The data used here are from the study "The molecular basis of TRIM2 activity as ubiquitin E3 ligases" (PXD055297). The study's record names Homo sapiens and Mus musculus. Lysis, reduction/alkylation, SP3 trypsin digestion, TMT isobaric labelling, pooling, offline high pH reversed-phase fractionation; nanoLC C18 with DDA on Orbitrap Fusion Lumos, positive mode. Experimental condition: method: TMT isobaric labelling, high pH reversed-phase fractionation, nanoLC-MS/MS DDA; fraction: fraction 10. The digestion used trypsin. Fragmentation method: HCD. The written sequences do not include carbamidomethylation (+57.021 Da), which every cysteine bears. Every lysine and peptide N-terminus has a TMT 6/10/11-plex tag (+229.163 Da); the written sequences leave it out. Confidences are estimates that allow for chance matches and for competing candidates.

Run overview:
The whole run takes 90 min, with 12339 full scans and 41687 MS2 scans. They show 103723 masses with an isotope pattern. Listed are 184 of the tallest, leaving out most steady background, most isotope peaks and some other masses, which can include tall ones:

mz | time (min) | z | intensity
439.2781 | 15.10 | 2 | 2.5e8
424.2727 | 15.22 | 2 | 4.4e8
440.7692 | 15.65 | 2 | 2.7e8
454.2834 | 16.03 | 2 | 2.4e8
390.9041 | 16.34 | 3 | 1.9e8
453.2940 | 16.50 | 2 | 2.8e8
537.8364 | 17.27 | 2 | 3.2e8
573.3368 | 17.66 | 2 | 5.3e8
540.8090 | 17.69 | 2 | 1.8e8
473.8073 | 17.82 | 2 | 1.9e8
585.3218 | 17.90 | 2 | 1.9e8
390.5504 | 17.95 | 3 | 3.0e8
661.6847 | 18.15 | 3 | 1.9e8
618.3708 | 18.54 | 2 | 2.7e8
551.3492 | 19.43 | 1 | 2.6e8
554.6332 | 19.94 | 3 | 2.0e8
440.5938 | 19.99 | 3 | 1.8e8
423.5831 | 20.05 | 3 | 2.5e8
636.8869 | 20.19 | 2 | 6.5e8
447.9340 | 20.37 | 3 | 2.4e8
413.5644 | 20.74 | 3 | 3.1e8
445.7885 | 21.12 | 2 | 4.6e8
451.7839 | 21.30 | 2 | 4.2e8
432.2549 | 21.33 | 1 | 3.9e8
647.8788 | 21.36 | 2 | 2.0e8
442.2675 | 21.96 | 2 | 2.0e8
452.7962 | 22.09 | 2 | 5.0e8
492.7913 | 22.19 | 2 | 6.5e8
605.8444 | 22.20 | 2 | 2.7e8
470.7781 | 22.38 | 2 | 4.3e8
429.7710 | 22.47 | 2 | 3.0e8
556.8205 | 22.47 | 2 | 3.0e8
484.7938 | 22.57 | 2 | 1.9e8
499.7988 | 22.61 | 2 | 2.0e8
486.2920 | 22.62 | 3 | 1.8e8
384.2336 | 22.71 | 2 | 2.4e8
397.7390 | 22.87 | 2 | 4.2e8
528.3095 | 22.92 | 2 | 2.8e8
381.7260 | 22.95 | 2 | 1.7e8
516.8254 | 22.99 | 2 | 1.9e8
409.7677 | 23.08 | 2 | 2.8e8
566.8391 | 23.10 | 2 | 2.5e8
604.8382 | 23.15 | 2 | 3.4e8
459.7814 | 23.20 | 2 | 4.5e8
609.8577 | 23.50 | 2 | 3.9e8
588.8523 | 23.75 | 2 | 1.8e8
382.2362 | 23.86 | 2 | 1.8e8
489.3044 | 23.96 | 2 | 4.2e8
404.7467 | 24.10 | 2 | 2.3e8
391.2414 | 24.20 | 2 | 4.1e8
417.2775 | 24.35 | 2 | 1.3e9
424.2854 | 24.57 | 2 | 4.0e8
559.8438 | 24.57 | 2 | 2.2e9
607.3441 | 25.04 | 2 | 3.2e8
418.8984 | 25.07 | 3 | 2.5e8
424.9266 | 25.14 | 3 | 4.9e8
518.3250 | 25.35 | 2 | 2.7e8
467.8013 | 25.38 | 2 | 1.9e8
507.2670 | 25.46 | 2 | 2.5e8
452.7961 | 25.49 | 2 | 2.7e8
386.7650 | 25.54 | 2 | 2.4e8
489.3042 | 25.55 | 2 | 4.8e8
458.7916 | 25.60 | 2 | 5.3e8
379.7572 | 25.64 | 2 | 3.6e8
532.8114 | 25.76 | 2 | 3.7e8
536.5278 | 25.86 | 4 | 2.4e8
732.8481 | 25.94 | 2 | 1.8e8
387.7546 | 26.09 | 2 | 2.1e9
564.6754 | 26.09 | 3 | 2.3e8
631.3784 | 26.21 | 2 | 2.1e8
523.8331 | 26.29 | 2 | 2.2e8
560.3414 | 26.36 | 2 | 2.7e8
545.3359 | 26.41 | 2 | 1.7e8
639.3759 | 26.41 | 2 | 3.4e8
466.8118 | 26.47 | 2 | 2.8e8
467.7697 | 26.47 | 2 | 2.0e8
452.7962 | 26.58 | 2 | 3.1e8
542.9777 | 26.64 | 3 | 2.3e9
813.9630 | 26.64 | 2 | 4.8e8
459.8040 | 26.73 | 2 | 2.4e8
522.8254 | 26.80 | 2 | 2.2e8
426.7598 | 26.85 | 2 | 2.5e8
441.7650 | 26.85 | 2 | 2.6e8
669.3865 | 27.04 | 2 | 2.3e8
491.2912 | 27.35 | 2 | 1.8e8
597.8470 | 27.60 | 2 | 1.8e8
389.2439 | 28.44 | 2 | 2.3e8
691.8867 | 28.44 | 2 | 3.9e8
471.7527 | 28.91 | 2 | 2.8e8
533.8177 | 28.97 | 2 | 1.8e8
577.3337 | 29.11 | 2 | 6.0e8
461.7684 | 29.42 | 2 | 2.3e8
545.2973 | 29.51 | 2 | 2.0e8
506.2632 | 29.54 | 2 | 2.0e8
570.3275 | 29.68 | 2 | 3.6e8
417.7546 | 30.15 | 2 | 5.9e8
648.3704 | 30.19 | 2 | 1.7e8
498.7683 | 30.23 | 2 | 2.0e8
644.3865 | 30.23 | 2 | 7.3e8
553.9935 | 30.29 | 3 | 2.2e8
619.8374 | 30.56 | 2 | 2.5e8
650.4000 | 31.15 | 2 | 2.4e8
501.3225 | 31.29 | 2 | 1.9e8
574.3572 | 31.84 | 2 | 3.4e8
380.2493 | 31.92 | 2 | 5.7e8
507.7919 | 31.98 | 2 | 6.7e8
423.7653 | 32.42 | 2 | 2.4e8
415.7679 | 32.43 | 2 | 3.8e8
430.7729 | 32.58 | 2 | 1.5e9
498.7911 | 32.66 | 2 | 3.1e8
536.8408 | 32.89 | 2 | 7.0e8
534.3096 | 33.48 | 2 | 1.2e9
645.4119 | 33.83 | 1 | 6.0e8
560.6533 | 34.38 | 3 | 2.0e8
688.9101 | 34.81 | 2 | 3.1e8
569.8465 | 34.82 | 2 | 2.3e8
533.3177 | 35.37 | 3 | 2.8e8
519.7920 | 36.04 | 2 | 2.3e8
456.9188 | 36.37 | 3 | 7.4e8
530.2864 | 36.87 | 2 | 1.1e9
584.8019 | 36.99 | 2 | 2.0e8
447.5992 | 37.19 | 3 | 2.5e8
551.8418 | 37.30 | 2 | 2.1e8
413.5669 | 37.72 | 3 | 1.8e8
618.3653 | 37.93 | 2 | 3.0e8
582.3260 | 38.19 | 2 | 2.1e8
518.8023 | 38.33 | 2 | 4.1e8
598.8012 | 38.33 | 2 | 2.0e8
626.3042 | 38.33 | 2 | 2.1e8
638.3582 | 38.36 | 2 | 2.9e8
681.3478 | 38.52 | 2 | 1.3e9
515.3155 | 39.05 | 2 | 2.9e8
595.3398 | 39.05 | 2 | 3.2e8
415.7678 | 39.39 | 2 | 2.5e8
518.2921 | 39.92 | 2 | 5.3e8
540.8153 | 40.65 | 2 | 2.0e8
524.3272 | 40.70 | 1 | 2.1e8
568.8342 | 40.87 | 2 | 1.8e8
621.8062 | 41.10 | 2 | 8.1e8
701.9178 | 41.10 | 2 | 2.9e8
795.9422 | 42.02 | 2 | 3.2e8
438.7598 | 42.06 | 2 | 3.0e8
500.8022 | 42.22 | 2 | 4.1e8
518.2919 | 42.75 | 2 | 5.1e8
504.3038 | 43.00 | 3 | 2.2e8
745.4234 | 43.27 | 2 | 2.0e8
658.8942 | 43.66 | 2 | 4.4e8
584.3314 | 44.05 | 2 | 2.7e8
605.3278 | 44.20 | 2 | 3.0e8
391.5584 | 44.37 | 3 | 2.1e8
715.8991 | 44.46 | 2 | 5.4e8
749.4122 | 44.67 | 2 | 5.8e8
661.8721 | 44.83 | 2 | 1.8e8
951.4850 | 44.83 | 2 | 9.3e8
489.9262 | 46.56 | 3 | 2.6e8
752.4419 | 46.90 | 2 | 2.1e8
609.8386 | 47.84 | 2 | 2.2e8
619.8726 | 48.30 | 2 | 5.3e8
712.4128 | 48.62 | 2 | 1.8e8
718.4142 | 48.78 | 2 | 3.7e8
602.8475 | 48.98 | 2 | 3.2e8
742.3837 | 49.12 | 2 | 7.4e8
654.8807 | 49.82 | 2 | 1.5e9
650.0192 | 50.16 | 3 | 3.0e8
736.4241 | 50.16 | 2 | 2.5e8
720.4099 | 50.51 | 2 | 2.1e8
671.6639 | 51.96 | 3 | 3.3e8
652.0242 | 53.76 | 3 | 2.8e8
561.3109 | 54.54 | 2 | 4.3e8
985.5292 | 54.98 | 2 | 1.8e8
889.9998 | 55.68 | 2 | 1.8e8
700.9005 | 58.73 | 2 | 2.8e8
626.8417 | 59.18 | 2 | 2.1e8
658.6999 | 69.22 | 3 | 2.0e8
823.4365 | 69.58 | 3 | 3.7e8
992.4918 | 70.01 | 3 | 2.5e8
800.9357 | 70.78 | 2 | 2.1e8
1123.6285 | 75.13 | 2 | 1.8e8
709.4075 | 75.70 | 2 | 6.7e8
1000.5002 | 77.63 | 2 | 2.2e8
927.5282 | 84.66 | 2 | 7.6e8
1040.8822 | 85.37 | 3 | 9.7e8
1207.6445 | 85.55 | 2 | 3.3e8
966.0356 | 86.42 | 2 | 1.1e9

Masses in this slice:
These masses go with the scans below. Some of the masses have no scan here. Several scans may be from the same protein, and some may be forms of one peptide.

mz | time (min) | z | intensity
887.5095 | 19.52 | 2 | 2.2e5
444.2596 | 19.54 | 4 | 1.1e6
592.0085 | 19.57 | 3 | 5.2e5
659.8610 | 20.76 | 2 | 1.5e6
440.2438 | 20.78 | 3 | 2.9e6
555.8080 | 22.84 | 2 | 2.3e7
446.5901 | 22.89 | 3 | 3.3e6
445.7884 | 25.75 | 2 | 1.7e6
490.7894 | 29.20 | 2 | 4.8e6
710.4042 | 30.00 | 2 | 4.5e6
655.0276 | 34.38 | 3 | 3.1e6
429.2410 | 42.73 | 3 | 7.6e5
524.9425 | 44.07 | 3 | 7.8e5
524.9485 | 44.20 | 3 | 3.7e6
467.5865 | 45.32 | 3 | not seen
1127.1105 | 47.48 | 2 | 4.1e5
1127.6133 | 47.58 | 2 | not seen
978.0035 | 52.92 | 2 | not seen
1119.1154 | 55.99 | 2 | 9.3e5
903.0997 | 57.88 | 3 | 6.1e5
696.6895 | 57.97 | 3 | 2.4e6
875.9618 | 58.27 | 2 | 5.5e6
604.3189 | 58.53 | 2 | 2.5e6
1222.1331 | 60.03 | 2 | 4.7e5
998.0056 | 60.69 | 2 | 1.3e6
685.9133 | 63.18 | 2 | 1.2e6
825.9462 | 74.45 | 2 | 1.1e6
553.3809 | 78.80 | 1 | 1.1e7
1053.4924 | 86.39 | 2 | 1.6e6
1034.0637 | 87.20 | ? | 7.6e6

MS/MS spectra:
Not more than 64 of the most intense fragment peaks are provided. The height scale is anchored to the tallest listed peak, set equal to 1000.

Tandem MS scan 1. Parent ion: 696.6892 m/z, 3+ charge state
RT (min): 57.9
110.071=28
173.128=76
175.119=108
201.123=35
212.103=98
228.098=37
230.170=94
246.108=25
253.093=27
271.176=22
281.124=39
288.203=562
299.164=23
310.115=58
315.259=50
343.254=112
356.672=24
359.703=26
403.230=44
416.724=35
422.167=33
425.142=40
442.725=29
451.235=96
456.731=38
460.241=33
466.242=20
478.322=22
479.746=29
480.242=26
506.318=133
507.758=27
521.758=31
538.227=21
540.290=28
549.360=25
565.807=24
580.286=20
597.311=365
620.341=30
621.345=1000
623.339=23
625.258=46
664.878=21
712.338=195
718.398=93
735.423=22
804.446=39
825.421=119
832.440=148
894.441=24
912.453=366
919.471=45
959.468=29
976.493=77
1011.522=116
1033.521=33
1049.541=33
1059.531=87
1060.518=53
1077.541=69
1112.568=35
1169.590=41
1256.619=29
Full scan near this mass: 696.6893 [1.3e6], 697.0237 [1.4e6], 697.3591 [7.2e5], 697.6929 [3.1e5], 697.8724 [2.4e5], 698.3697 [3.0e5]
Explained peaks: y1 +R at 175.119 | y2 +I at 288.203 | y3 +D at 403.230 | y4 +H at 540.290 | y5 +G at 597.311 | y6 +D at 712.338 | y6++ at 356.672 | y7 +L at 825.421 | y8 +S at 912.453 | y8++ at 456.731 | y9 +V at 1011.522 | y10 +T at 1112.568 | y11 +G at 1169.590 | y12 +S at 1256.619 | b1 +L at 343.254 | b2 +Y at 506.318 | b3 +D at 621.345 | b4 +P at 718.398 | b5 +N at 832.440 | b6 +S at 919.471 | b7 +G at 976.493 | b8 +T at 1077.541 | y2-NH3 at 271.176 | y5-NH3 at 580.286 | y8-H2O at 894.441 | b7-NH3 at 959.468 | b8-H2O at 1059.531 | b8-NH3 at 1060.518 | a1 at 315.259 | a2 at 478.322 | a5 at 804.446 | a8 at 1049.541 | int TV-CO at 173.128 | int TV at 201.123 | int PN at 212.103 | int SGT-H2O at 228.098 | int SGT at 246.108 | int HD at 253.093 | int DGH at 310.115 | int DGHD at 425.142 | imm H at 110.071 | cleaved tag at 230.170
What it could be: {"LYDPNSGTVSLDGHDIR": 0.99}

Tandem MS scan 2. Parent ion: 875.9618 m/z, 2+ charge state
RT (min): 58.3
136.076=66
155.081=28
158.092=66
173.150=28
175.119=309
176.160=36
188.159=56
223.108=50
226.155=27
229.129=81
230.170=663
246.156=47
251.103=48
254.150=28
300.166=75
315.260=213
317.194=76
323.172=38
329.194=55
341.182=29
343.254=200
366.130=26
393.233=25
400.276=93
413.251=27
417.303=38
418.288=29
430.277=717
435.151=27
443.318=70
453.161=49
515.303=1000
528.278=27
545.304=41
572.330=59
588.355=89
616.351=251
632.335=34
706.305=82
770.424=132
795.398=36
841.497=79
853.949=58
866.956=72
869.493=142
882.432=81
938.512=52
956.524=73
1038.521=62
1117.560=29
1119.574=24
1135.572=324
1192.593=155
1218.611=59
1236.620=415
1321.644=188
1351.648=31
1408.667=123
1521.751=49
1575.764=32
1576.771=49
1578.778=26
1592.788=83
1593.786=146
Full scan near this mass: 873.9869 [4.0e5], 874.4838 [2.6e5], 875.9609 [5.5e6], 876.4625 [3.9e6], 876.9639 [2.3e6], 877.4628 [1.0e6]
Explained peaks: y1 +R at 175.119 | y2 +A at 246.156 | y3 +A at 317.194 | y4 +I at 430.277 | y5 +D at 545.304 | y6 +S at 632.335 | y7 +Y at 795.398 | y8 +S at 882.432 | y10 +GV at 1038.521 | y11 +P at 1135.572 | y12 +T at 1236.620 | y13 +D at 1351.648 | y14 +G at 1408.667 | b1 +L at 343.254 | b2 +G at 400.276 | b3 +D at 515.303 | b4 +T at 616.351 | b6 +PG at 770.424 | b7 +V at 869.493 | b8 +S at 956.524 | b11 +YSD at 1321.644 | y1-NH3 at 158.092 | y2-NH3 at 229.129 | y3-NH3 at 300.166 | y4-NH3 at 413.251 | y5-NH3 at 528.278 | y11-H2O at 1117.560 | y12-H2O at 1218.611 | b8-H2O at 938.512 | a1 at 315.260 | a4 at 588.355 | a7 at 841.497 | p-H2O++ at 866.956 | int PG at 155.081 | int SY-CO at 223.108 | int SY at 251.103 | int PGV at 254.150 | int PGVS at 341.182 | int YSD at 366.130 | int SYSD at 453.161 | imm Y at 136.076 | cleaved tag at 230.170
What it could be: {"LGDTPGVSYSDIAAR": 0.99}

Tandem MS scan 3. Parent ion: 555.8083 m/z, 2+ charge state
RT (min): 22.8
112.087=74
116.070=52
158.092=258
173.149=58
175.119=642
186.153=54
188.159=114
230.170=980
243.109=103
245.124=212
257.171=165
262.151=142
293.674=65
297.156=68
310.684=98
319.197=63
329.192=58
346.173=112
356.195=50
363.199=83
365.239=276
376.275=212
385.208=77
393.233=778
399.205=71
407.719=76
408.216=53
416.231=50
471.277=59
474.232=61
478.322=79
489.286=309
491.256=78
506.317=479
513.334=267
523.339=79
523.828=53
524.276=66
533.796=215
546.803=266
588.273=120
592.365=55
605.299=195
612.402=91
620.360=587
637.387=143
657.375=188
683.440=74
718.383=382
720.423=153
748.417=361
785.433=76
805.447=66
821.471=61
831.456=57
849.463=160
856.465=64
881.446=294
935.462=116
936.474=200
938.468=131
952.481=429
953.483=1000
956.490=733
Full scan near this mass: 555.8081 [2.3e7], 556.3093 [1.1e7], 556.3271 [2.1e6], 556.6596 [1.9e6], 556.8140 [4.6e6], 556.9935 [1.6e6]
Explained peaks: y1 +R at 175.119 | y2 +S at 262.151 | y3 +T at 363.199 | y4 +Q at 491.256 | y5 +N at 605.299 | y6 +L at 718.383 | b1 +Y at 393.233 | b2 +L at 506.317 | b3 +N at 620.360 | b4 +Q at 748.417 | b5 +T at 849.463 | y1-NH3 at 158.092 | y2-NH3 at 245.124 | y3-NH3 at 346.173 | y4-NH3 at 474.232 | y5-NH3 at 588.273 | b5-H2O at 831.456 | a1 at 365.239 | a2 at 478.322 | a3 at 592.365 | a4 at 720.423 | a5 at 821.471 | p-H2O++ at 546.803 | int NQ at 243.109 | int LNQ at 356.195 | imm R-NH3 at 112.087 | cleaved tag at 230.170
What it could be: {"YLNQTSR": 0.99}

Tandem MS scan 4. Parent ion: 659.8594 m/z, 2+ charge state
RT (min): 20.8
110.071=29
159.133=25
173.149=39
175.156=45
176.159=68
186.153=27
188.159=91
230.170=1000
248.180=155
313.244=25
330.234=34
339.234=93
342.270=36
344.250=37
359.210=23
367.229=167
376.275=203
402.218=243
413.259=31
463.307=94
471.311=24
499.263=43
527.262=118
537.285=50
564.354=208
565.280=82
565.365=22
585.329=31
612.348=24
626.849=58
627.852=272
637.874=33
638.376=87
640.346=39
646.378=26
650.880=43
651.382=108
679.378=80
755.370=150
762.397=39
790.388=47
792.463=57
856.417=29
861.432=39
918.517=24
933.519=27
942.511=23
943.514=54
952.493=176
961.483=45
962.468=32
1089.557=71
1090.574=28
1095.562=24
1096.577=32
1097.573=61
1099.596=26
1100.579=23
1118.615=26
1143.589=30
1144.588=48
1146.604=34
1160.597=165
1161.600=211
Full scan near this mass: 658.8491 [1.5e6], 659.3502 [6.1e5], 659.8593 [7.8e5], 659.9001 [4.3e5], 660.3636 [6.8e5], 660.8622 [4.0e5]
Explained peaks: y1 +K at 376.275 | y2 +S at 463.307 | y3 +T at 564.354 | y4 +D at 679.378 | y5 +L at 792.463 | y6 +C at 952.493 | b1 +H at 367.229 | b2 +C at 527.262 | b3 +L at 640.346 | b4 +D at 755.370 | b5 +T at 856.417 | a1 at 339.234 | a2 at 499.263 | a3 at 612.348 | imm H at 110.071 | cleaved tag at 230.170
What it could be: {"HCLDTSK": 0.99}

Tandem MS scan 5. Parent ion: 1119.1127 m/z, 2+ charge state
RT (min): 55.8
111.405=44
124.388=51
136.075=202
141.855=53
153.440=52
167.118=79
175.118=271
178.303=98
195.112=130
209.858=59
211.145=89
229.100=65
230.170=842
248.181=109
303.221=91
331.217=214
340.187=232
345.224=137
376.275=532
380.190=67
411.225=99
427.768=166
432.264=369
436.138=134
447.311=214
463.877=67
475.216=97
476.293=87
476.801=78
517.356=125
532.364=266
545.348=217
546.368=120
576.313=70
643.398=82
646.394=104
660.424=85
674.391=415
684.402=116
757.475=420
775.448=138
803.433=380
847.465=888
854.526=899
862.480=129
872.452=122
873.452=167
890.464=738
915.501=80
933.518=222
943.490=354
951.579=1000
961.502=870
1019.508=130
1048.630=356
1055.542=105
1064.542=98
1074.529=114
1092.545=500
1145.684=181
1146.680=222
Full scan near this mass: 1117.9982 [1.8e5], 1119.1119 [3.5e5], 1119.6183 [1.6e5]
Explained peaks: y1 +K at 376.275 | y3 +GV at 532.364 | y4 +Q at 660.424 | y5 +P at 757.475 | y6 +P at 854.526 | y7 +P at 951.579 | y8 +P at 1048.630 | y9 +P at 1145.684 | b1 +T at 331.217 | b2 +T at 432.264 | b3 +I at 545.348 | b4 +E at 674.391 | b5 +E at 803.433 | b6 +S at 890.464 | b7 +A at 961.502 | b8 +M at 1092.545 | y4-NH3 at 643.398 | b6-H2O at 872.452 | b7-H2O at 943.490 | b8-H2O at 1074.529 | a1 at 303.221 | a3 at 517.356 | a4 at 646.394 | a8 at 1064.542 | int PP-CO at 167.118 | int PP at 195.112 | int MP at 229.100 | int PPQG at 380.190 | int PPPQGV at 576.313 | cleaved tag at 230.170 | y9 isotope at 1146.680
What it could be: {"TTIEESAMPPPPPQGVK": 0.99}

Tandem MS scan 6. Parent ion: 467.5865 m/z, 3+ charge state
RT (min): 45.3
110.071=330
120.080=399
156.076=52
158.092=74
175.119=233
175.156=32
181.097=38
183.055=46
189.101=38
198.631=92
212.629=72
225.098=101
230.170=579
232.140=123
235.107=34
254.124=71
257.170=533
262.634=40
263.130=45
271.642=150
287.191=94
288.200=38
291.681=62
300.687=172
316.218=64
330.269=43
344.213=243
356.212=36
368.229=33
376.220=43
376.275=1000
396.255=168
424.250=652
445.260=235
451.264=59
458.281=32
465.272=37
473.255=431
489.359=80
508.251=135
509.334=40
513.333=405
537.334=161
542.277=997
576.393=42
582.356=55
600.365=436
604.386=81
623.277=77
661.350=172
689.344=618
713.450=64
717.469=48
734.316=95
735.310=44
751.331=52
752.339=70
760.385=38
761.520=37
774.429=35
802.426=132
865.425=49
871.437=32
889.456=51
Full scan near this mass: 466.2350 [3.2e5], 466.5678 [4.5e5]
Explained peaks: -
What it could be: unknown

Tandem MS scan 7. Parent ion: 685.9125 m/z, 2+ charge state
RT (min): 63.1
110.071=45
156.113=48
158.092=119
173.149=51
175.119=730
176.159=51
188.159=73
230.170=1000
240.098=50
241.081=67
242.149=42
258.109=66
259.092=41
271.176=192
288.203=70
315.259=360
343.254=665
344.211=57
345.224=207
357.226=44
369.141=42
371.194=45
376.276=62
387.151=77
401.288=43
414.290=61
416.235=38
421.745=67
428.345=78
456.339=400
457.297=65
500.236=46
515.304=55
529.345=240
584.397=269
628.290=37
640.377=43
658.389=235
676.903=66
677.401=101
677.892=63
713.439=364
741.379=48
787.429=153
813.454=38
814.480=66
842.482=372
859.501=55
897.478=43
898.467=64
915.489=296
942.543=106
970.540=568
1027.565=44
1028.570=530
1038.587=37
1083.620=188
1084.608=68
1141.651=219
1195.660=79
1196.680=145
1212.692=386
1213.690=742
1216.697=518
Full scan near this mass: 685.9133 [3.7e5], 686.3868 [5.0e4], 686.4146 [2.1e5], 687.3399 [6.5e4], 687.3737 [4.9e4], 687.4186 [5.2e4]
Explained peaks: y1 +R at 175.119 | y2 +L at 288.203 | y3 +I at 401.288 | y4 +Q at 529.345 | y5 +E at 658.389 | y6 +E at 787.429 | y7 +Q at 915.489 | y8 +I at 1028.570 | b1 +L at 343.254 | b2 +I at 456.339 | b3 +Q at 584.397 | b4 +E at 713.439 | b5 +E at 842.482 | b6 +Q at 970.540 | b7 +I at 1083.620 | y1-NH3 at 158.092 | y2-NH3 at 271.176 | y5-H2O at 640.377 | y7-H2O at 897.478 | y7-NH3 at 898.467 | a1 at 315.259 | a2 at 428.345 | a6 at 942.543 | p-H2O++ at 676.903 | p-NH3++ at 677.401 | int QE-H2O at 240.098 | int EE-H2O at 241.081 | int IQ at 242.149 | int QE at 258.109 | int EE at 259.092 | int QEE-H2O at 369.141 | int IQE at 371.194 | int QEE at 387.151 | int IQEE at 500.236 | cleaved tag at 230.170
What it could be: {"LIQEEQILR": 0.99}

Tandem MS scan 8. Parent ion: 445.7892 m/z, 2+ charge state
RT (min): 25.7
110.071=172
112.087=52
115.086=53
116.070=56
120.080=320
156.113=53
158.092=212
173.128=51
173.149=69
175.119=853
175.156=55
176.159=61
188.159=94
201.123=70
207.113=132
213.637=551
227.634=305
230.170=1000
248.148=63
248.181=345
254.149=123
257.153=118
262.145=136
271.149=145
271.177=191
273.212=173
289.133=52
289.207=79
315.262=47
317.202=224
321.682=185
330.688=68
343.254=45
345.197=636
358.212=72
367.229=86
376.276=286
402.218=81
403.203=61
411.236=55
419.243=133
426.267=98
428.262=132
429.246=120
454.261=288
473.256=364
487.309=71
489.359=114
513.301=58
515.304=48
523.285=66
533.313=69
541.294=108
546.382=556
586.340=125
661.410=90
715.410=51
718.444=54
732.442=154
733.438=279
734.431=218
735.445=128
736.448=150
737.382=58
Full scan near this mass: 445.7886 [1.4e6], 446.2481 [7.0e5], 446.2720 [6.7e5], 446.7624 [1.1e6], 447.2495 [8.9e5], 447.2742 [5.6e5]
Explained peaks: -
What it could be: no confident match

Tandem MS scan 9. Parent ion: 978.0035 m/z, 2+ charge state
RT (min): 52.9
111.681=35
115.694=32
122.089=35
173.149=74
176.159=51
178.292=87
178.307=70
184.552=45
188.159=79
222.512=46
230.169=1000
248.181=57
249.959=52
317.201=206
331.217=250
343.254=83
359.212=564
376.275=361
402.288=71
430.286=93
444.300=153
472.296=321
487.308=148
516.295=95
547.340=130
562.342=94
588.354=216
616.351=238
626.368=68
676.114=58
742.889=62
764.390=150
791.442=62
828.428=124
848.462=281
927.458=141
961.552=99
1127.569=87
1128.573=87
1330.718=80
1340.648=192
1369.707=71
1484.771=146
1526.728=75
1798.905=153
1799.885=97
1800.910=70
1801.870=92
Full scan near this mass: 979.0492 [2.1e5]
Explained peaks: y1 +K at 376.275 | y4 +GGG at 547.340 | y6 +GC at 764.390 | y7 +Y at 927.458 | y9 +SL at 1127.569 | b1 +S at 317.201 | b2 +I at 430.286 | b3 +G at 487.308 | b4 +E at 616.351 | b6 +PD at 828.428 | a2 at 402.288 | a4 at 588.354 | cleaved tag at 230.169 | y9 isotope at 1128.573
What it could be: {"SIGEPDSLYGCGGGK": 0.99}
Probable second peptide in the scan: ELPGPGSQLGGTAGEK, 2+, precursor 978.54. Ions: b2 at 472.296 | y3 at 562.342 | b4 at 626.368 | y6 at 791.442 | y7 at 848.462 | y8 at 961.552 | y12 at 1330.718

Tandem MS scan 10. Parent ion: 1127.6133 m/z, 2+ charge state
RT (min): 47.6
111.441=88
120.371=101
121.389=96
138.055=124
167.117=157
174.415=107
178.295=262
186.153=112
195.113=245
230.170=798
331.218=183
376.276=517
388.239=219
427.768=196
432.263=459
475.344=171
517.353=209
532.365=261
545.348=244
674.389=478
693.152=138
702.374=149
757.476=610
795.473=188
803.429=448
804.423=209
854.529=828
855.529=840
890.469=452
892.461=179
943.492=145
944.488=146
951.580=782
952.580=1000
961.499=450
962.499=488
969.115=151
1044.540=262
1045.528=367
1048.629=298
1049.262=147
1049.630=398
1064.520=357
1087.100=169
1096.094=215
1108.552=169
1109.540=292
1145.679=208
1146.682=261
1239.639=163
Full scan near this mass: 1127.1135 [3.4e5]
Explained peaks: y1 +K at 376.276 | y2 +V at 475.344 | y3 +G at 532.365 | y5 +PQ at 757.476 | y6 +P at 854.529 | y7 +P at 951.580 | y8 +P at 1048.629 | y9 +P at 1145.679 | b1 +T at 331.218 | b2 +T at 432.263 | b3 +I at 545.348 | b4 +E at 674.389 | b5 +E at 803.429 | b6 +S at 890.469 | b7 +A at 961.499 | b8 +M[+15.9949] at 1108.552 | b7-H2O at 943.492 | b8-CH4SO at 1044.540 | a3 at 517.353 | int PP-CO at 167.117 | int PP at 195.113 | cleaved tag at 230.170 | y6 isotope at 855.529 | b7-H2O isotope at 944.488 | y7 isotope at 952.580 | b7 isotope at 962.499 | y8 isotope at 1049.630 | y9 isotope at 1146.682
What it could be: {"TTIEESAM[+15.9949]PPPPPQGVK as its M+1 isotope": 0.99}

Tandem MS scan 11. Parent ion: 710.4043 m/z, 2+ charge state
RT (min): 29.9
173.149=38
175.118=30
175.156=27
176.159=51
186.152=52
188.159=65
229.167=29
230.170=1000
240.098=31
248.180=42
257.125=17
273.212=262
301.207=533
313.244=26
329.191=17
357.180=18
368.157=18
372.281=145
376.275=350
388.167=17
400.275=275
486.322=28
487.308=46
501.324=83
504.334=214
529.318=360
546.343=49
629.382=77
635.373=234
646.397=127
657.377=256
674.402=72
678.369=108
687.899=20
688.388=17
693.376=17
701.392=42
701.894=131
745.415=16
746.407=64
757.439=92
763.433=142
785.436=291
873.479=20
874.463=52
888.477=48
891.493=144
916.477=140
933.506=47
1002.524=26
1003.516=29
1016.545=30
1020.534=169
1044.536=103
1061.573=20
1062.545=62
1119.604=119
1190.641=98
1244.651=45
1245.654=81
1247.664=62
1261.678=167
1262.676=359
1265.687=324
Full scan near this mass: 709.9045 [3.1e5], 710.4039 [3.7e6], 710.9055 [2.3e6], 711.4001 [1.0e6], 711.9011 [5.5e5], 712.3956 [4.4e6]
Explained peaks: y1 +K at 376.275 | y2 +Q at 504.334 | y3 +M at 635.373 | y4 +Q at 763.433 | y5 +Q at 891.493 | y6 +E at 1020.534 | y7 +V at 1119.604 | b1 +A at 301.207 | b2 +V at 400.275 | b3 +E at 529.318 | b4 +Q at 657.377 | b5 +Q at 785.436 | b6 +M at 916.477 | b7 +Q at 1044.536 | y2-H2O at 486.322 | y2-NH3 at 487.308 | y4-NH3 at 746.407 | y5-NH3 at 874.463 | y6-H2O at 1002.524 | y6-NH3 at 1003.516 | a1 at 273.212 | a2 at 372.281 | a3 at 501.324 | a4 at 629.382 | a5 at 757.439 | a6 at 888.477 | a7 at 1016.545 | p-NH3++ at 701.894 | int QQ at 257.125 | int QQM at 388.167 | cleaved tag at 230.170
What it could be: {"AVEQQMQK": 0.99}

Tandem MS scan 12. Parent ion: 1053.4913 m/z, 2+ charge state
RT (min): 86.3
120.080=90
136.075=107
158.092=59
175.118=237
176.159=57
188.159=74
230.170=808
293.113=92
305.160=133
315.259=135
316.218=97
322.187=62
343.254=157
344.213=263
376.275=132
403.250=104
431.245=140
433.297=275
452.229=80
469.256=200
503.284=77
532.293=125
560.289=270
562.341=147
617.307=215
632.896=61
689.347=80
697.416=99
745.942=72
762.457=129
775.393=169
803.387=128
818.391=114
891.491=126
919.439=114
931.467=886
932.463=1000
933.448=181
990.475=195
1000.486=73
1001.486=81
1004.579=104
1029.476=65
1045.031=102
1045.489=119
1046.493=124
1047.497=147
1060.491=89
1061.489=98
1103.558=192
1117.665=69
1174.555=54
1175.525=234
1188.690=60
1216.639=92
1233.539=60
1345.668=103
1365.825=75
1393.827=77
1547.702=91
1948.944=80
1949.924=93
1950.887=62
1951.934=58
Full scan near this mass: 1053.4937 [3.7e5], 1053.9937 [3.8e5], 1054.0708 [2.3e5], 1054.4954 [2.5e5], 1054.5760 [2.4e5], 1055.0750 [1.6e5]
Explained peaks: y1 +R at 175.118 | y2 +F at 322.187 | y3 +F at 469.256 | y7 at 931.467 | y8 +N[+0.9840] at 1046.493 | y9 +Q at 1174.555 | b1 +N at 344.213 | b2 +S at 431.245 | b3 +E at 560.289 | b4 +G at 617.307 | b5 +W at 803.387 | b7 +EQ at 1060.491 | b8 +N[+0.9840] at 1175.525 | y1-NH3 at 158.092 | y2-NH3 at 305.160 | y3-NH3 at 452.229 | y8-NH3 at 1029.476 | a1 at 316.218 | a2 at 403.250 | a3 at 532.293 | a5 at 775.393 | imm F at 120.080 | imm Y at 136.075 | cleaved tag at 230.170 | y7 isotope at 932.463 | y8 isotope at 1047.497 | b7 isotope at 1061.489
What it could be: {"NSEGWEQN[+0.9840]GLYEFFR": 0.99}

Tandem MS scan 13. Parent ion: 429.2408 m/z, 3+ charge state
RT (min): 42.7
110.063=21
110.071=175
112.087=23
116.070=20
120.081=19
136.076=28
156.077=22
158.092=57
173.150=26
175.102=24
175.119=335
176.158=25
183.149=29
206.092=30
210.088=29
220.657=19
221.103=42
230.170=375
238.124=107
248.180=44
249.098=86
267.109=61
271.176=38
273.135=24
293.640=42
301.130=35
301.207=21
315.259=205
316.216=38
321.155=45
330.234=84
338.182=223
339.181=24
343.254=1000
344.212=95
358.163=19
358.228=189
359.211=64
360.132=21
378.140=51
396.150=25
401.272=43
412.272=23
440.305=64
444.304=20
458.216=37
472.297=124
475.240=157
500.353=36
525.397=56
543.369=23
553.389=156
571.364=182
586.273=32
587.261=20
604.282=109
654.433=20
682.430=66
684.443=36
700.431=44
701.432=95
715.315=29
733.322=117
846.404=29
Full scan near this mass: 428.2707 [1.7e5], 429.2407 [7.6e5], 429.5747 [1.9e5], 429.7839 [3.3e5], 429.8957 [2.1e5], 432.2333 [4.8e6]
Explained peaks: y1 +R at 175.119 | y2 +Y at 338.182 | y3 +H at 475.240 | y3++ at 238.124 | y4 +E at 604.282 | y5 +E at 733.322 | y6 +L at 846.404 | b1 +L at 343.254 | b2 +P at 440.305 | b3 +L at 553.389 | b4 +E at 682.430 | y1-NH3 at 158.092 | y2-NH3 at 321.155 | y3-NH3 at 458.216 | y4-H2O at 586.273 | y4-NH3 at 587.261 | y4-H2O++ at 293.640 | y5-H2O at 715.315 | y5-H2O++ at 358.163 | a1 at 315.259 | a3 at 525.397 | a4 at 654.433 | int EH-H2O at 249.098 | int EH at 267.109 | int HY-CO at 273.135 | int HY at 301.130 | int EEH-H2O at 378.140 | int EEH at 396.150 | imm H at 110.071 | imm R-NH3 at 112.087 | imm Y at 136.076 | cleaved tag at 230.170
What it could be: {"LPLEEHYR": 0.99}

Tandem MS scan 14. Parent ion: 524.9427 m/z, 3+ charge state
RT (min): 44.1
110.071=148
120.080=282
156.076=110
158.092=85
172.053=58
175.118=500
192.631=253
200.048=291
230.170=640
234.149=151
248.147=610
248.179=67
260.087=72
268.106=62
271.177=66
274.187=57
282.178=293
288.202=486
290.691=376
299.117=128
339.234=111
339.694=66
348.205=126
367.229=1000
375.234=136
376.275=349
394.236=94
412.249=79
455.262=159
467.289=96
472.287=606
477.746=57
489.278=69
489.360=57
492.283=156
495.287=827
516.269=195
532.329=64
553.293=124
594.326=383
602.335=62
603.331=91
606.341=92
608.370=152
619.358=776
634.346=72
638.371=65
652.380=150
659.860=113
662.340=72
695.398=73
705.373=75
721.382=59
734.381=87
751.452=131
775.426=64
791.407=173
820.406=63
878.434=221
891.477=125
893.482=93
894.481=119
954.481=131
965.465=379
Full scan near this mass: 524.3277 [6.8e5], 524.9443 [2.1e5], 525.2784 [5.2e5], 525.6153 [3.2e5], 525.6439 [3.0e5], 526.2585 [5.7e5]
Explained peaks: y1 +R at 175.118 | y2 +L at 288.202 | y3 +S at 375.234 | y4 +P at 472.287 | y5 +F at 619.358 | y6 +D at 734.381 | y7 +G at 791.407 | y8 +S at 878.434 | y9 +S at 965.465 | b1 +H at 367.229 | b2 +Q at 495.287 | b2++ at 248.147 | b3 +I at 608.370 | b4 +S at 695.398 | b4++ at 348.205 | b7 +SGD at 954.481 | b7++ at 477.746 | y1-NH3 at 158.092 | y2-NH3 at 271.177 | y4-NH3 at 455.262 | b4-NH3++ at 339.694 | a1 at 339.234 | a2 at 467.289 | int SGD at 260.087 | imm H at 110.071 | imm F at 120.080 | cleaved tag at 230.170
What it could be: {"HQISSGDFPSLR": 0.90}

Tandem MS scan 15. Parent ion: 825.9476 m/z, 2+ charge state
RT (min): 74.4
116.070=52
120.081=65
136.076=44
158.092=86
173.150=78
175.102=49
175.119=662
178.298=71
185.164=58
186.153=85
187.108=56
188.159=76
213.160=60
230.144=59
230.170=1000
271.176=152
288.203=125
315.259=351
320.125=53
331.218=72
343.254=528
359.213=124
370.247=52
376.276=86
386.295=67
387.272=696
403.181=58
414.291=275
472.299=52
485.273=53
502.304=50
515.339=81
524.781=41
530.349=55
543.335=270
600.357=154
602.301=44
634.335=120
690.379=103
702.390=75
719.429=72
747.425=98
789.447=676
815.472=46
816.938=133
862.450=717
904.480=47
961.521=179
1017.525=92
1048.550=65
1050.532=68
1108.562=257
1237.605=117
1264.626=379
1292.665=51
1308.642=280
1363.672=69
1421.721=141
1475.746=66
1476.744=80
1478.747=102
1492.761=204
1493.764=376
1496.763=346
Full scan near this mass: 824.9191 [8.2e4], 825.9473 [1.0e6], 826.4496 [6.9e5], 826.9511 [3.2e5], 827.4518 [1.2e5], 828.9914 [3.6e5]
Explained peaks: y1 +R at 175.119 | y2 +I at 288.203 | y3 +V at 387.272 | y4 +D at 502.304 | y6 +ST at 690.379 | y7 +V at 789.447 | y8 +D at 904.480 | y10 +GF at 1108.562 | y11 +E at 1237.605 | y12 +A at 1308.642 | b1 +L at 343.254 | b2 +A at 414.291 | b3 +E at 543.335 | b4 +G at 600.357 | b5 +F at 747.425 | b6 +D at 862.450 | b7 +V at 961.521 | b8 +S at 1048.550 | b10 +TD at 1264.626 | y1-NH3 at 158.092 | y2-NH3 at 271.176 | y3-NH3 at 370.247 | y4-NH3 at 485.273 | a1 at 315.259 | a2 at 386.295 | a3 at 515.339 | a5 at 719.429 | p-H2O++ at 816.938 | int VI-CO at 185.164 | int VS at 187.108 | int VI at 213.160 | int GFD at 320.125 | int DVST at 403.181 | imm F at 120.081 | cleaved tag at 230.170
What it could be: {"LAEGFDVSTDVIR": 0.99}

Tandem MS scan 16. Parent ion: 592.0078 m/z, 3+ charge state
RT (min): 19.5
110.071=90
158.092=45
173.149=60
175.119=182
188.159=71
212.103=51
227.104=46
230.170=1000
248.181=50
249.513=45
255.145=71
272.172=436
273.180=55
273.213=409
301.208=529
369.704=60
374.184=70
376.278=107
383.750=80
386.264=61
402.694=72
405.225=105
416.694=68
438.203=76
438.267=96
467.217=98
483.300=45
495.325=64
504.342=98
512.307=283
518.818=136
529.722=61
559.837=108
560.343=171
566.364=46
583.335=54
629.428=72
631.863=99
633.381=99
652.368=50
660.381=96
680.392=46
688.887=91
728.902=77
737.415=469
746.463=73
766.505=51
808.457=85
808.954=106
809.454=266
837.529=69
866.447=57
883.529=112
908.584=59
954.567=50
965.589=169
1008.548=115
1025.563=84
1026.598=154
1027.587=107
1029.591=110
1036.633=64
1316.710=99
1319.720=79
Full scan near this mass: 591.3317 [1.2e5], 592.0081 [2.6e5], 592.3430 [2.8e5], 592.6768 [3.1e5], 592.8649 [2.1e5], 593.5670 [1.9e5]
Explained peaks: y1 +R at 175.119 | y2 +P at 272.172 | y3 +K at 629.428 | y4 +H at 766.505 | y4++ at 383.750 | y5 +A at 837.529 | y6 +A at 908.584 | y7 +G at 965.589 | y7++ at 483.300 | y8 +A at 1036.633 | y8++ at 518.818 | y9++ +E at 583.335 | y10++ +P at 631.863 | y11 +G at 1319.720 | y11++ at 660.381 | y12++ +G at 688.887 | y13++ +P at 737.415 | b1 +A at 301.208 | b4 +PGG at 512.307 | b7 +PEA at 809.454 | b8 +G at 866.447 | b10 +AA at 1008.548 | y1-NH3 at 158.092 | y2-NH3 at 255.145 | y13-NH3++ at 728.902 | a1 at 273.213 | int PGG at 212.103 | int PE at 227.104 | int PGGPE at 438.203 | int HK at 495.325 | int AHK at 566.364 | imm H at 110.071 | cleaved tag at 230.170
What it could be: {"APGGPEAGAAHKPR": 0.99}

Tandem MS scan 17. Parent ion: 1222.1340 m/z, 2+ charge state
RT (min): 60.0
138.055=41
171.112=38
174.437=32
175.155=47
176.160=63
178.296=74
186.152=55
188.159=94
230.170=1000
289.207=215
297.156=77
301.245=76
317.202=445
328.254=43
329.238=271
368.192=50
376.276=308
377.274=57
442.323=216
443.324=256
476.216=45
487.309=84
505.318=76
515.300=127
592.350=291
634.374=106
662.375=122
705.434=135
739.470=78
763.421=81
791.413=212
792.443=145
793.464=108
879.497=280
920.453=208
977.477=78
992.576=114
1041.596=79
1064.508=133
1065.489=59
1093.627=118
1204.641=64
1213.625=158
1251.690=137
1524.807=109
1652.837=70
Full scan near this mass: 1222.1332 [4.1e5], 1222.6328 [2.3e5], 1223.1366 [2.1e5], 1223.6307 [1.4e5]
Explained peaks: y1 +K at 376.276 | y2 +E at 505.318 | y3 +S at 592.350 | y4 +L at 705.434 | y6 +SS at 879.497 | y7 +I at 992.576 | y8 +T at 1093.627 | y10 +GT at 1251.690 | y14 at 1652.837 | b1 +S at 317.202 | b3 +PT at 515.300 | b4 +F at 662.375 | b5 +E at 791.413 | b6 +E at 920.453 | b7 +G at 977.477 | b8 +S at 1064.508 | a1 at 289.207 | a3 at 487.309 | a4 at 634.374 | a5 at 763.421 | p-NH3++ at 1213.625 | cleaved tag at 230.170
What it could be: {"SPTFEEGSQGTTISSLSEK": 0.99}

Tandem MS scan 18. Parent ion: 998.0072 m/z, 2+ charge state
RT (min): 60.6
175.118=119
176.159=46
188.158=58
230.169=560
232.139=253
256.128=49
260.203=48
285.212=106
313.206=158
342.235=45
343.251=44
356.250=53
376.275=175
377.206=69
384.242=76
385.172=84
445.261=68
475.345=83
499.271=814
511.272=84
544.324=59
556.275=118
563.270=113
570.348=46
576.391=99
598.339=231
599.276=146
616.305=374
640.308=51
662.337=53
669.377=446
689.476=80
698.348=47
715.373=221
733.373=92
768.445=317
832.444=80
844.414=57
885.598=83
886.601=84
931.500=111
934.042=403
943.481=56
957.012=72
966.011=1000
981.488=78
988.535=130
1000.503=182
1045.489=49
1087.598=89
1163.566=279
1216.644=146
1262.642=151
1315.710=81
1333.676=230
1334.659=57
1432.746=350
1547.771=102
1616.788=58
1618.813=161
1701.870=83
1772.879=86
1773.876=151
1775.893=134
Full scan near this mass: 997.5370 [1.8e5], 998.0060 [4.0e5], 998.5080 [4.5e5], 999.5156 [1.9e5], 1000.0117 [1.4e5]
Explained peaks: y1 +R at 175.118 | y2 +G at 232.139 | y6 at 616.305 | y7 +V at 715.373 | y8 +E at 844.414 | y9 +V at 943.481 | y10 +G at 1000.503 | y11 +Y at 1163.566 | y12 +V at 1262.642 | y13 +A at 1333.676 | y14 +V at 1432.746 | y15 +D at 1547.771 | y16 +A at 1618.813 | b1 +M[+15.9949] at 377.206 | b3 +AD at 563.270 | b4 +V at 662.337 | b5 +A at 733.373 | b6 +V at 832.444 | y6-NH3 at 599.276 | y7-NH3 at 698.348 | b2-CH4SO at 384.242 | b3-CH4SO at 499.271 | b4-CH4SO at 598.339 | b5-CH4SO at 669.377 | b6-CH4SO at 768.445 | b8-CH4SO at 988.535 | b9-CH4SO at 1087.598 | b10-CH4SO at 1216.644 | b11-CH4SO at 1315.710 | p-CH4SO++ at 966.011 | int PGT at 256.128 | int PGTE at 385.172 | cleaved tag at 230.169
What it could be: {"M[+15.9949]ADVAVYGVEVPGTEGR": 0.99}

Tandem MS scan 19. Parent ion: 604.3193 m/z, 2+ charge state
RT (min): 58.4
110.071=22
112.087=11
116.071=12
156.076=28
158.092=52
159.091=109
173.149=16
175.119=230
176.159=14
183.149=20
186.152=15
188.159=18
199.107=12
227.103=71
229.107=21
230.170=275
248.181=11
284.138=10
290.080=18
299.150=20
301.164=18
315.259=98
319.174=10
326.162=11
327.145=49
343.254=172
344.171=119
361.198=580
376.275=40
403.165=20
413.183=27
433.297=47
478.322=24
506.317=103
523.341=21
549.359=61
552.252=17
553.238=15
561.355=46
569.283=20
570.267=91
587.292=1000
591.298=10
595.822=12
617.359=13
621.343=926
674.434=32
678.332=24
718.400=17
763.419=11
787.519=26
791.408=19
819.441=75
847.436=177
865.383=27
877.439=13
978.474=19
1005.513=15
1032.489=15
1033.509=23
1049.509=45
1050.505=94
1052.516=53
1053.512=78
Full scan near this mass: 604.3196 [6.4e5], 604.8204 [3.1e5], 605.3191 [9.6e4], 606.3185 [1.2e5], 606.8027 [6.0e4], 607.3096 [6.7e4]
Explained peaks: y1 +R at 175.119 | y2 +W at 361.198 | y4 +PE at 587.292 | y6 +YD at 865.383 | b1 +L at 343.254 | b2 +Y at 506.317 | b3 +D at 621.343 | b4 +P at 718.400 | b5 +E at 847.436 | b6 +W at 1033.509 | y1-NH3 at 158.092 | y2-NH3 at 344.171 | y4-H2O at 569.283 | y4-NH3 at 570.267 | a1 at 315.259 | a2 at 478.322 | a5 at 819.441 | int PE-CO at 199.107 | int PE at 227.103 | int PEW at 413.183 | imm R-NH3 at 112.087 | imm W at 159.091 | cleaved tag at 230.170
What it could be: {"LYDPEWR": 0.99}

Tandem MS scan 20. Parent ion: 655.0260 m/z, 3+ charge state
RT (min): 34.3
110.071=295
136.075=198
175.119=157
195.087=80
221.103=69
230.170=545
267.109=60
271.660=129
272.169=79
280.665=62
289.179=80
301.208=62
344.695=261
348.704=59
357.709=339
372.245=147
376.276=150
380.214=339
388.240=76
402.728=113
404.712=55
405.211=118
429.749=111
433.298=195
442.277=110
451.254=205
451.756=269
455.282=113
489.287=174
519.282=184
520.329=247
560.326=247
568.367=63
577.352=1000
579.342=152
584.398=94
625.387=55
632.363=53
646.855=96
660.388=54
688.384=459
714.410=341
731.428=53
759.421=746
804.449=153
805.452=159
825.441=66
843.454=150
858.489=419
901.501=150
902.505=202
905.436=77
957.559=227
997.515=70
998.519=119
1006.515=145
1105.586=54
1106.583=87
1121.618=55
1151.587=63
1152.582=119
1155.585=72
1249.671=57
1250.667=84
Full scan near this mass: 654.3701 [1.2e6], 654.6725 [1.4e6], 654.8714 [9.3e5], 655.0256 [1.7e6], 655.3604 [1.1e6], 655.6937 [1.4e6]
Explained peaks: y1 +K at 376.276 | y2 +G at 433.298 | y3 +S at 520.329 | y4 +G at 577.352 | y4++ at 289.179 | y5 +H at 714.410 | y5++ at 357.709 | y6 +E at 843.454 | y7 +Y at 1006.515 | y8 +V at 1105.586 | b2 +SA at 388.240 | b3 +T at 489.287 | b4 +A at 560.326 | b5 +Q at 688.384 | b6 +A at 759.421 | b7 +V at 858.489 | b8 +V at 957.559 | b10 +YE at 1249.671 | y4-NH3++ at 280.665 | y5-H2O++ at 348.704 | y6-H2O at 825.441 | a5 at 660.388 | a6 at 731.428 | int HG at 195.087 | int EH at 267.109 | imm H at 110.071 | imm Y at 136.075 | cleaved tag at 230.170 | b10 isotope at 1250.667
What it could be: {"SATAQAVVYEHGSGK": 0.99}
Probable second peptide in the scan: AAM[+15.9949]LGQEDPPQHGLPR, 3+, precursor 654.67. Ions: y1 at 175.119 | b2 at 372.245 | y4 at 442.277 | b3 at 519.282 | b4 at 632.363 | y7 at 804.449 | y8 at 901.501

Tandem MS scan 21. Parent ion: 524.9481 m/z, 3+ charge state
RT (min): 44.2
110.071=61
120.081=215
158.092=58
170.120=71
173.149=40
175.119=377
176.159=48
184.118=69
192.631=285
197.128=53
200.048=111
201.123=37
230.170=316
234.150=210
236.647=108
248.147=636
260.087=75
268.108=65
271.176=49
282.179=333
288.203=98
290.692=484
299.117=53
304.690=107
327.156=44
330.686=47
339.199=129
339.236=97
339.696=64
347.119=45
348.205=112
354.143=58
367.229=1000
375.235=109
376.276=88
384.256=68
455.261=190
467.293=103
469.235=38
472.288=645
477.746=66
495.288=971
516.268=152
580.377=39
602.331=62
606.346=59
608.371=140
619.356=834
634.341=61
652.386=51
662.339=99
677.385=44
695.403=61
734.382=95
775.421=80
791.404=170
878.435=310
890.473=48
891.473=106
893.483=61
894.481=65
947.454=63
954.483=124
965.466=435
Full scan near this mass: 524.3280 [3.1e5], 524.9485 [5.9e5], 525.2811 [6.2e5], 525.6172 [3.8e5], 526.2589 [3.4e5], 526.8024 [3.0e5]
Same precursor as scan 14 and at about the same time. Shared peaks include scan 14's y2, y3, y4, y5, y6, y7, y8 and y9.
Explained peaks: y1 +R at 175.119 | y2 +L at 288.203 | y3 +S at 375.235 | y4 +P at 472.288 | y4++ at 236.647 | y5 +F at 619.356 | y6 +D at 734.382 | y7 +G at 791.404 | y8 +S at 878.435 | y9 +S at 965.466 | b1 +H at 367.229 | b1++ at 184.118 | b2 +Q at 495.288 | b2++ at 248.147 | b3 +I at 608.371 | b3++ at 304.690 | b4 +S at 695.403 | b4++ at 348.205 | b7 +SGD at 954.483 | b7++ at 477.746 | y1-NH3 at 158.092 | y2-NH3 at 271.176 | y4-NH3 at 455.261 | y5-NH3 at 602.331 | y9-H2O at 947.454 | b4-H2O++ at 339.199 | b4-NH3++ at 339.696 | b7-NH3++ at 469.235 | a1 at 339.236 | a2 at 467.293 | a3 at 580.377 | int IS at 201.123 | int SGD at 260.087 | int SSGD at 347.119 | imm H at 110.071 | imm F at 120.081 | cleaved tag at 230.170
What it could be: {"HQISSGDFPSLR": 0.99}

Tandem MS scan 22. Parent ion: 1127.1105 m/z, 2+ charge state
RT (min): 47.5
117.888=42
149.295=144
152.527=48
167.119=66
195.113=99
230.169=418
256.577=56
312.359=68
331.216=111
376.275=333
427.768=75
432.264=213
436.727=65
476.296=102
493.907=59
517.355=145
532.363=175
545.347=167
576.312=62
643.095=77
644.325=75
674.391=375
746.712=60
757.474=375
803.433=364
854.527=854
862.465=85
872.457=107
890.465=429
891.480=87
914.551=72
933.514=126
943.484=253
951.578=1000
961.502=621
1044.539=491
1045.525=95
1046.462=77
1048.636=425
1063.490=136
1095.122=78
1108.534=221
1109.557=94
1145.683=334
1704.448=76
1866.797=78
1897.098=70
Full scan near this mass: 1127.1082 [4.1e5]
Compared with scan 5, this peptide measures about 16.00 Da heavier. Recurring here: scan 5's b7, y1, y3, y5, y6, y7, y8 and y9. Moved by the same mass: scan 5's b8 to 1108.534.
Explained peaks: y1 +K at 376.275 | y3 +GV at 532.363 | y5 +PQ at 757.474 | y6 +P at 854.527 | y7 +P at 951.578 | y8 +P at 1048.636 | y9 +P at 1145.683 | b1 +T at 331.216 | b2 +T at 432.264 | b3 +I at 545.347 | b4 +E at 674.391 | b5 +E at 803.433 | b6 +S at 890.465 | b7 +A at 961.502 | b8 +M[+15.9949] at 1108.534 | b6-H2O at 872.457 | b7-H2O at 943.484 | b8-CH4SO at 1044.539 | a3 at 517.355 | a6 at 862.465 | int PP-CO at 167.119 | int PP at 195.113 | int PPPQGV at 576.312 | cleaved tag at 230.169
What it could be: {"TTIEESAM[+15.9949]PPPPPQGVK": 0.99}

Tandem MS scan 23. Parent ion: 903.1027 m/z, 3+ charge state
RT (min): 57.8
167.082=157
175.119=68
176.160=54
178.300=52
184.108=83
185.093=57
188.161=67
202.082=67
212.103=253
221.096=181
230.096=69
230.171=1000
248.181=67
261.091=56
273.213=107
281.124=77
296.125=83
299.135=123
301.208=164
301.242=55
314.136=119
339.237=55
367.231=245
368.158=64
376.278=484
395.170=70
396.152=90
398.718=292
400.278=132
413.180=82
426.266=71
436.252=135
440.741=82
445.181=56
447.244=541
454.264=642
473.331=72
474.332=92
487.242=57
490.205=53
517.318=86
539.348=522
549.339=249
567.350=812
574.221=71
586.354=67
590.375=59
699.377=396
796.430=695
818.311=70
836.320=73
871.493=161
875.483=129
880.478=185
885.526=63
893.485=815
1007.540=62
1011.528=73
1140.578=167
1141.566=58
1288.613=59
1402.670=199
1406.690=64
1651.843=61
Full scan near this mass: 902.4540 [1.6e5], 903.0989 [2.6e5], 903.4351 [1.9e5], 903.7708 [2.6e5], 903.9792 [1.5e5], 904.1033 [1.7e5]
Explained peaks: y1 +K at 376.278 | y2 +Y at 539.348 | y3 +C at 699.377 | y4 +P at 796.430 | y4++ at 398.718 | y5 +P at 893.485 | y5++ at 447.244 | y6 +N at 1007.540 | b1 +H at 367.231 | b2 +S at 454.264 | b3 +I at 567.350 | b6 +PSE at 880.478 | b6++ at 440.741 | b7 +M at 1011.528 | b8 +E at 1140.578 | b10 +FD at 1402.670 | y9-NH3 at 1288.613 | b2-H2O at 436.252 | b3-H2O at 549.339 | a1 at 339.237 | a2 at 426.266 | int PS-H2O at 167.082 | int PN-CO at 184.108 | int PS at 185.093 | int NS at 202.082 | int PN at 212.103 | int EM at 261.091 | int PNS-H2O at 281.124 | int PSE-H2O at 296.125 | int PNS at 299.135 | int PSE at 314.136 | int PNSN at 413.180 | int PSEM at 445.181 | int PSEME at 574.221 | cleaved tag at 230.171
What it could be: {"HSIPSEMEFDPNSNPPCYK": 0.99}

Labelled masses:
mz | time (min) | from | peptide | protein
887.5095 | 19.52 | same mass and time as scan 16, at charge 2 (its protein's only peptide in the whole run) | APGGPEAGAAHKPR | RIKEN cDNA 2200002D01 gene (Q9D809) (rests on one peptide)
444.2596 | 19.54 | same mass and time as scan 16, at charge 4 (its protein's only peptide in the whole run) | APGGPEAGAAHKPR | RIKEN cDNA 2200002D01 gene (Q9D809) (rests on one peptide)
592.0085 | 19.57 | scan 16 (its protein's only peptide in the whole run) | APGGPEAGAAHKPR | RIKEN cDNA 2200002D01 gene (Q9D809) (rests on one peptide)
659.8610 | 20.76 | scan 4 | HCLDTSK | Slc27a4
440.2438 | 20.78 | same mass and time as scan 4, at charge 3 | HCLDTSK | Slc27a4
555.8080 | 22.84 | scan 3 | YLNQTSR | Fdft1
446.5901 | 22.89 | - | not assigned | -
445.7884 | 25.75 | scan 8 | not assigned | -
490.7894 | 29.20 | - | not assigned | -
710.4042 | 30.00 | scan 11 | AVEQQMQK | Cherp
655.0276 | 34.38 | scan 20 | SATAQAVVYEHGSGK | Mrps9
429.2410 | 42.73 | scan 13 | LPLEEHYR | Ehd1 (or a close relative)
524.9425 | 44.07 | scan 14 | HQISSGDFPSLR | Ehd1
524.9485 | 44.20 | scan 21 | HQISSGDFPSLR | Ehd1
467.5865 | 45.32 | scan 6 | not assigned | -
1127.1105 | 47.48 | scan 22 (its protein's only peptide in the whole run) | TTIEESAM[+15.9949]PPPPPQGVK | Rad21 (rests on one peptide)
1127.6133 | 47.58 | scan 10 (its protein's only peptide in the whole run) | TTIEESAM[+15.9949]PPPPPQGVK as its M+1 isotope | Rad21 (rests on one peptide)
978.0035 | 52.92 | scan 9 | SIGEPDSLYGCGGGK | Atm
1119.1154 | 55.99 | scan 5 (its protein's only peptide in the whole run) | TTIEESAMPPPPPQGVK | Rad21 (rests on one peptide)
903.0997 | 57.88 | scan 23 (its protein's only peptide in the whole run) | HSIPSEMEFDPNSNPPCYK | Polr2g (rests on one peptide)
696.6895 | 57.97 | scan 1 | LYDPNSGTVSLDGHDIR | Abcb10
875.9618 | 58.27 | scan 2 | LGDTPGVSYSDIAAR | Vps16
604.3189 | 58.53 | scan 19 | LYDPEWR | Fdft1
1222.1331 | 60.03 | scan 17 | SPTFEEGSQGTTISSLSEK | Atm
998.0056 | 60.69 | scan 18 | M[+15.9949]ADVAVYGVEVPGTEGR | Slc27a4
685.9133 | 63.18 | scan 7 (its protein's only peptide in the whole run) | LIQEEQILR | Ttc17 (rests on one peptide)
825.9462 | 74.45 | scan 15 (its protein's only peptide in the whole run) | LAEGFDVSTDVIR | Ngrn (rests on one peptide)
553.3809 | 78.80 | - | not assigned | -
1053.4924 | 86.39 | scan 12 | NSEGWEQN[+0.9840]GLYEFFR | Cherp
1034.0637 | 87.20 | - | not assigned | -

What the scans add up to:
- Scans 3 and 19: 2 peptides of Squalene synthase (Fdft1, P53798). These scans cover residues 46-52 and 104-110 of its 416 residues.
- Scans 4 and 18: 2 peptides of Long-chain fatty acid transport protein 4 (Slc27a4, Q91VE0). These scans cover residues 167-173 and 531-547 of its 643 residues.
- Scans 9 and 17: 2 peptides of Serine-protein kinase ATM (Atm, Q62388). These scans cover residues 1980-1998 and 2017-2031 of its 3066 residues.
- Scans 11 and 12: 2 peptides of Calcium homeostasis endoplasmic reticulum protein (Cherp, Q8CGZ0). These scans cover residues 138-145 and 713-727 of its 936 residues.
- Scans 13, 14 and 21: 2 peptides of EH domain-containing protein 1 (Ehd1, Q9WVK4). These scans cover residues 34-41 and 346-357 of its 534 residues. 1 of the peptides could also come from a close relative.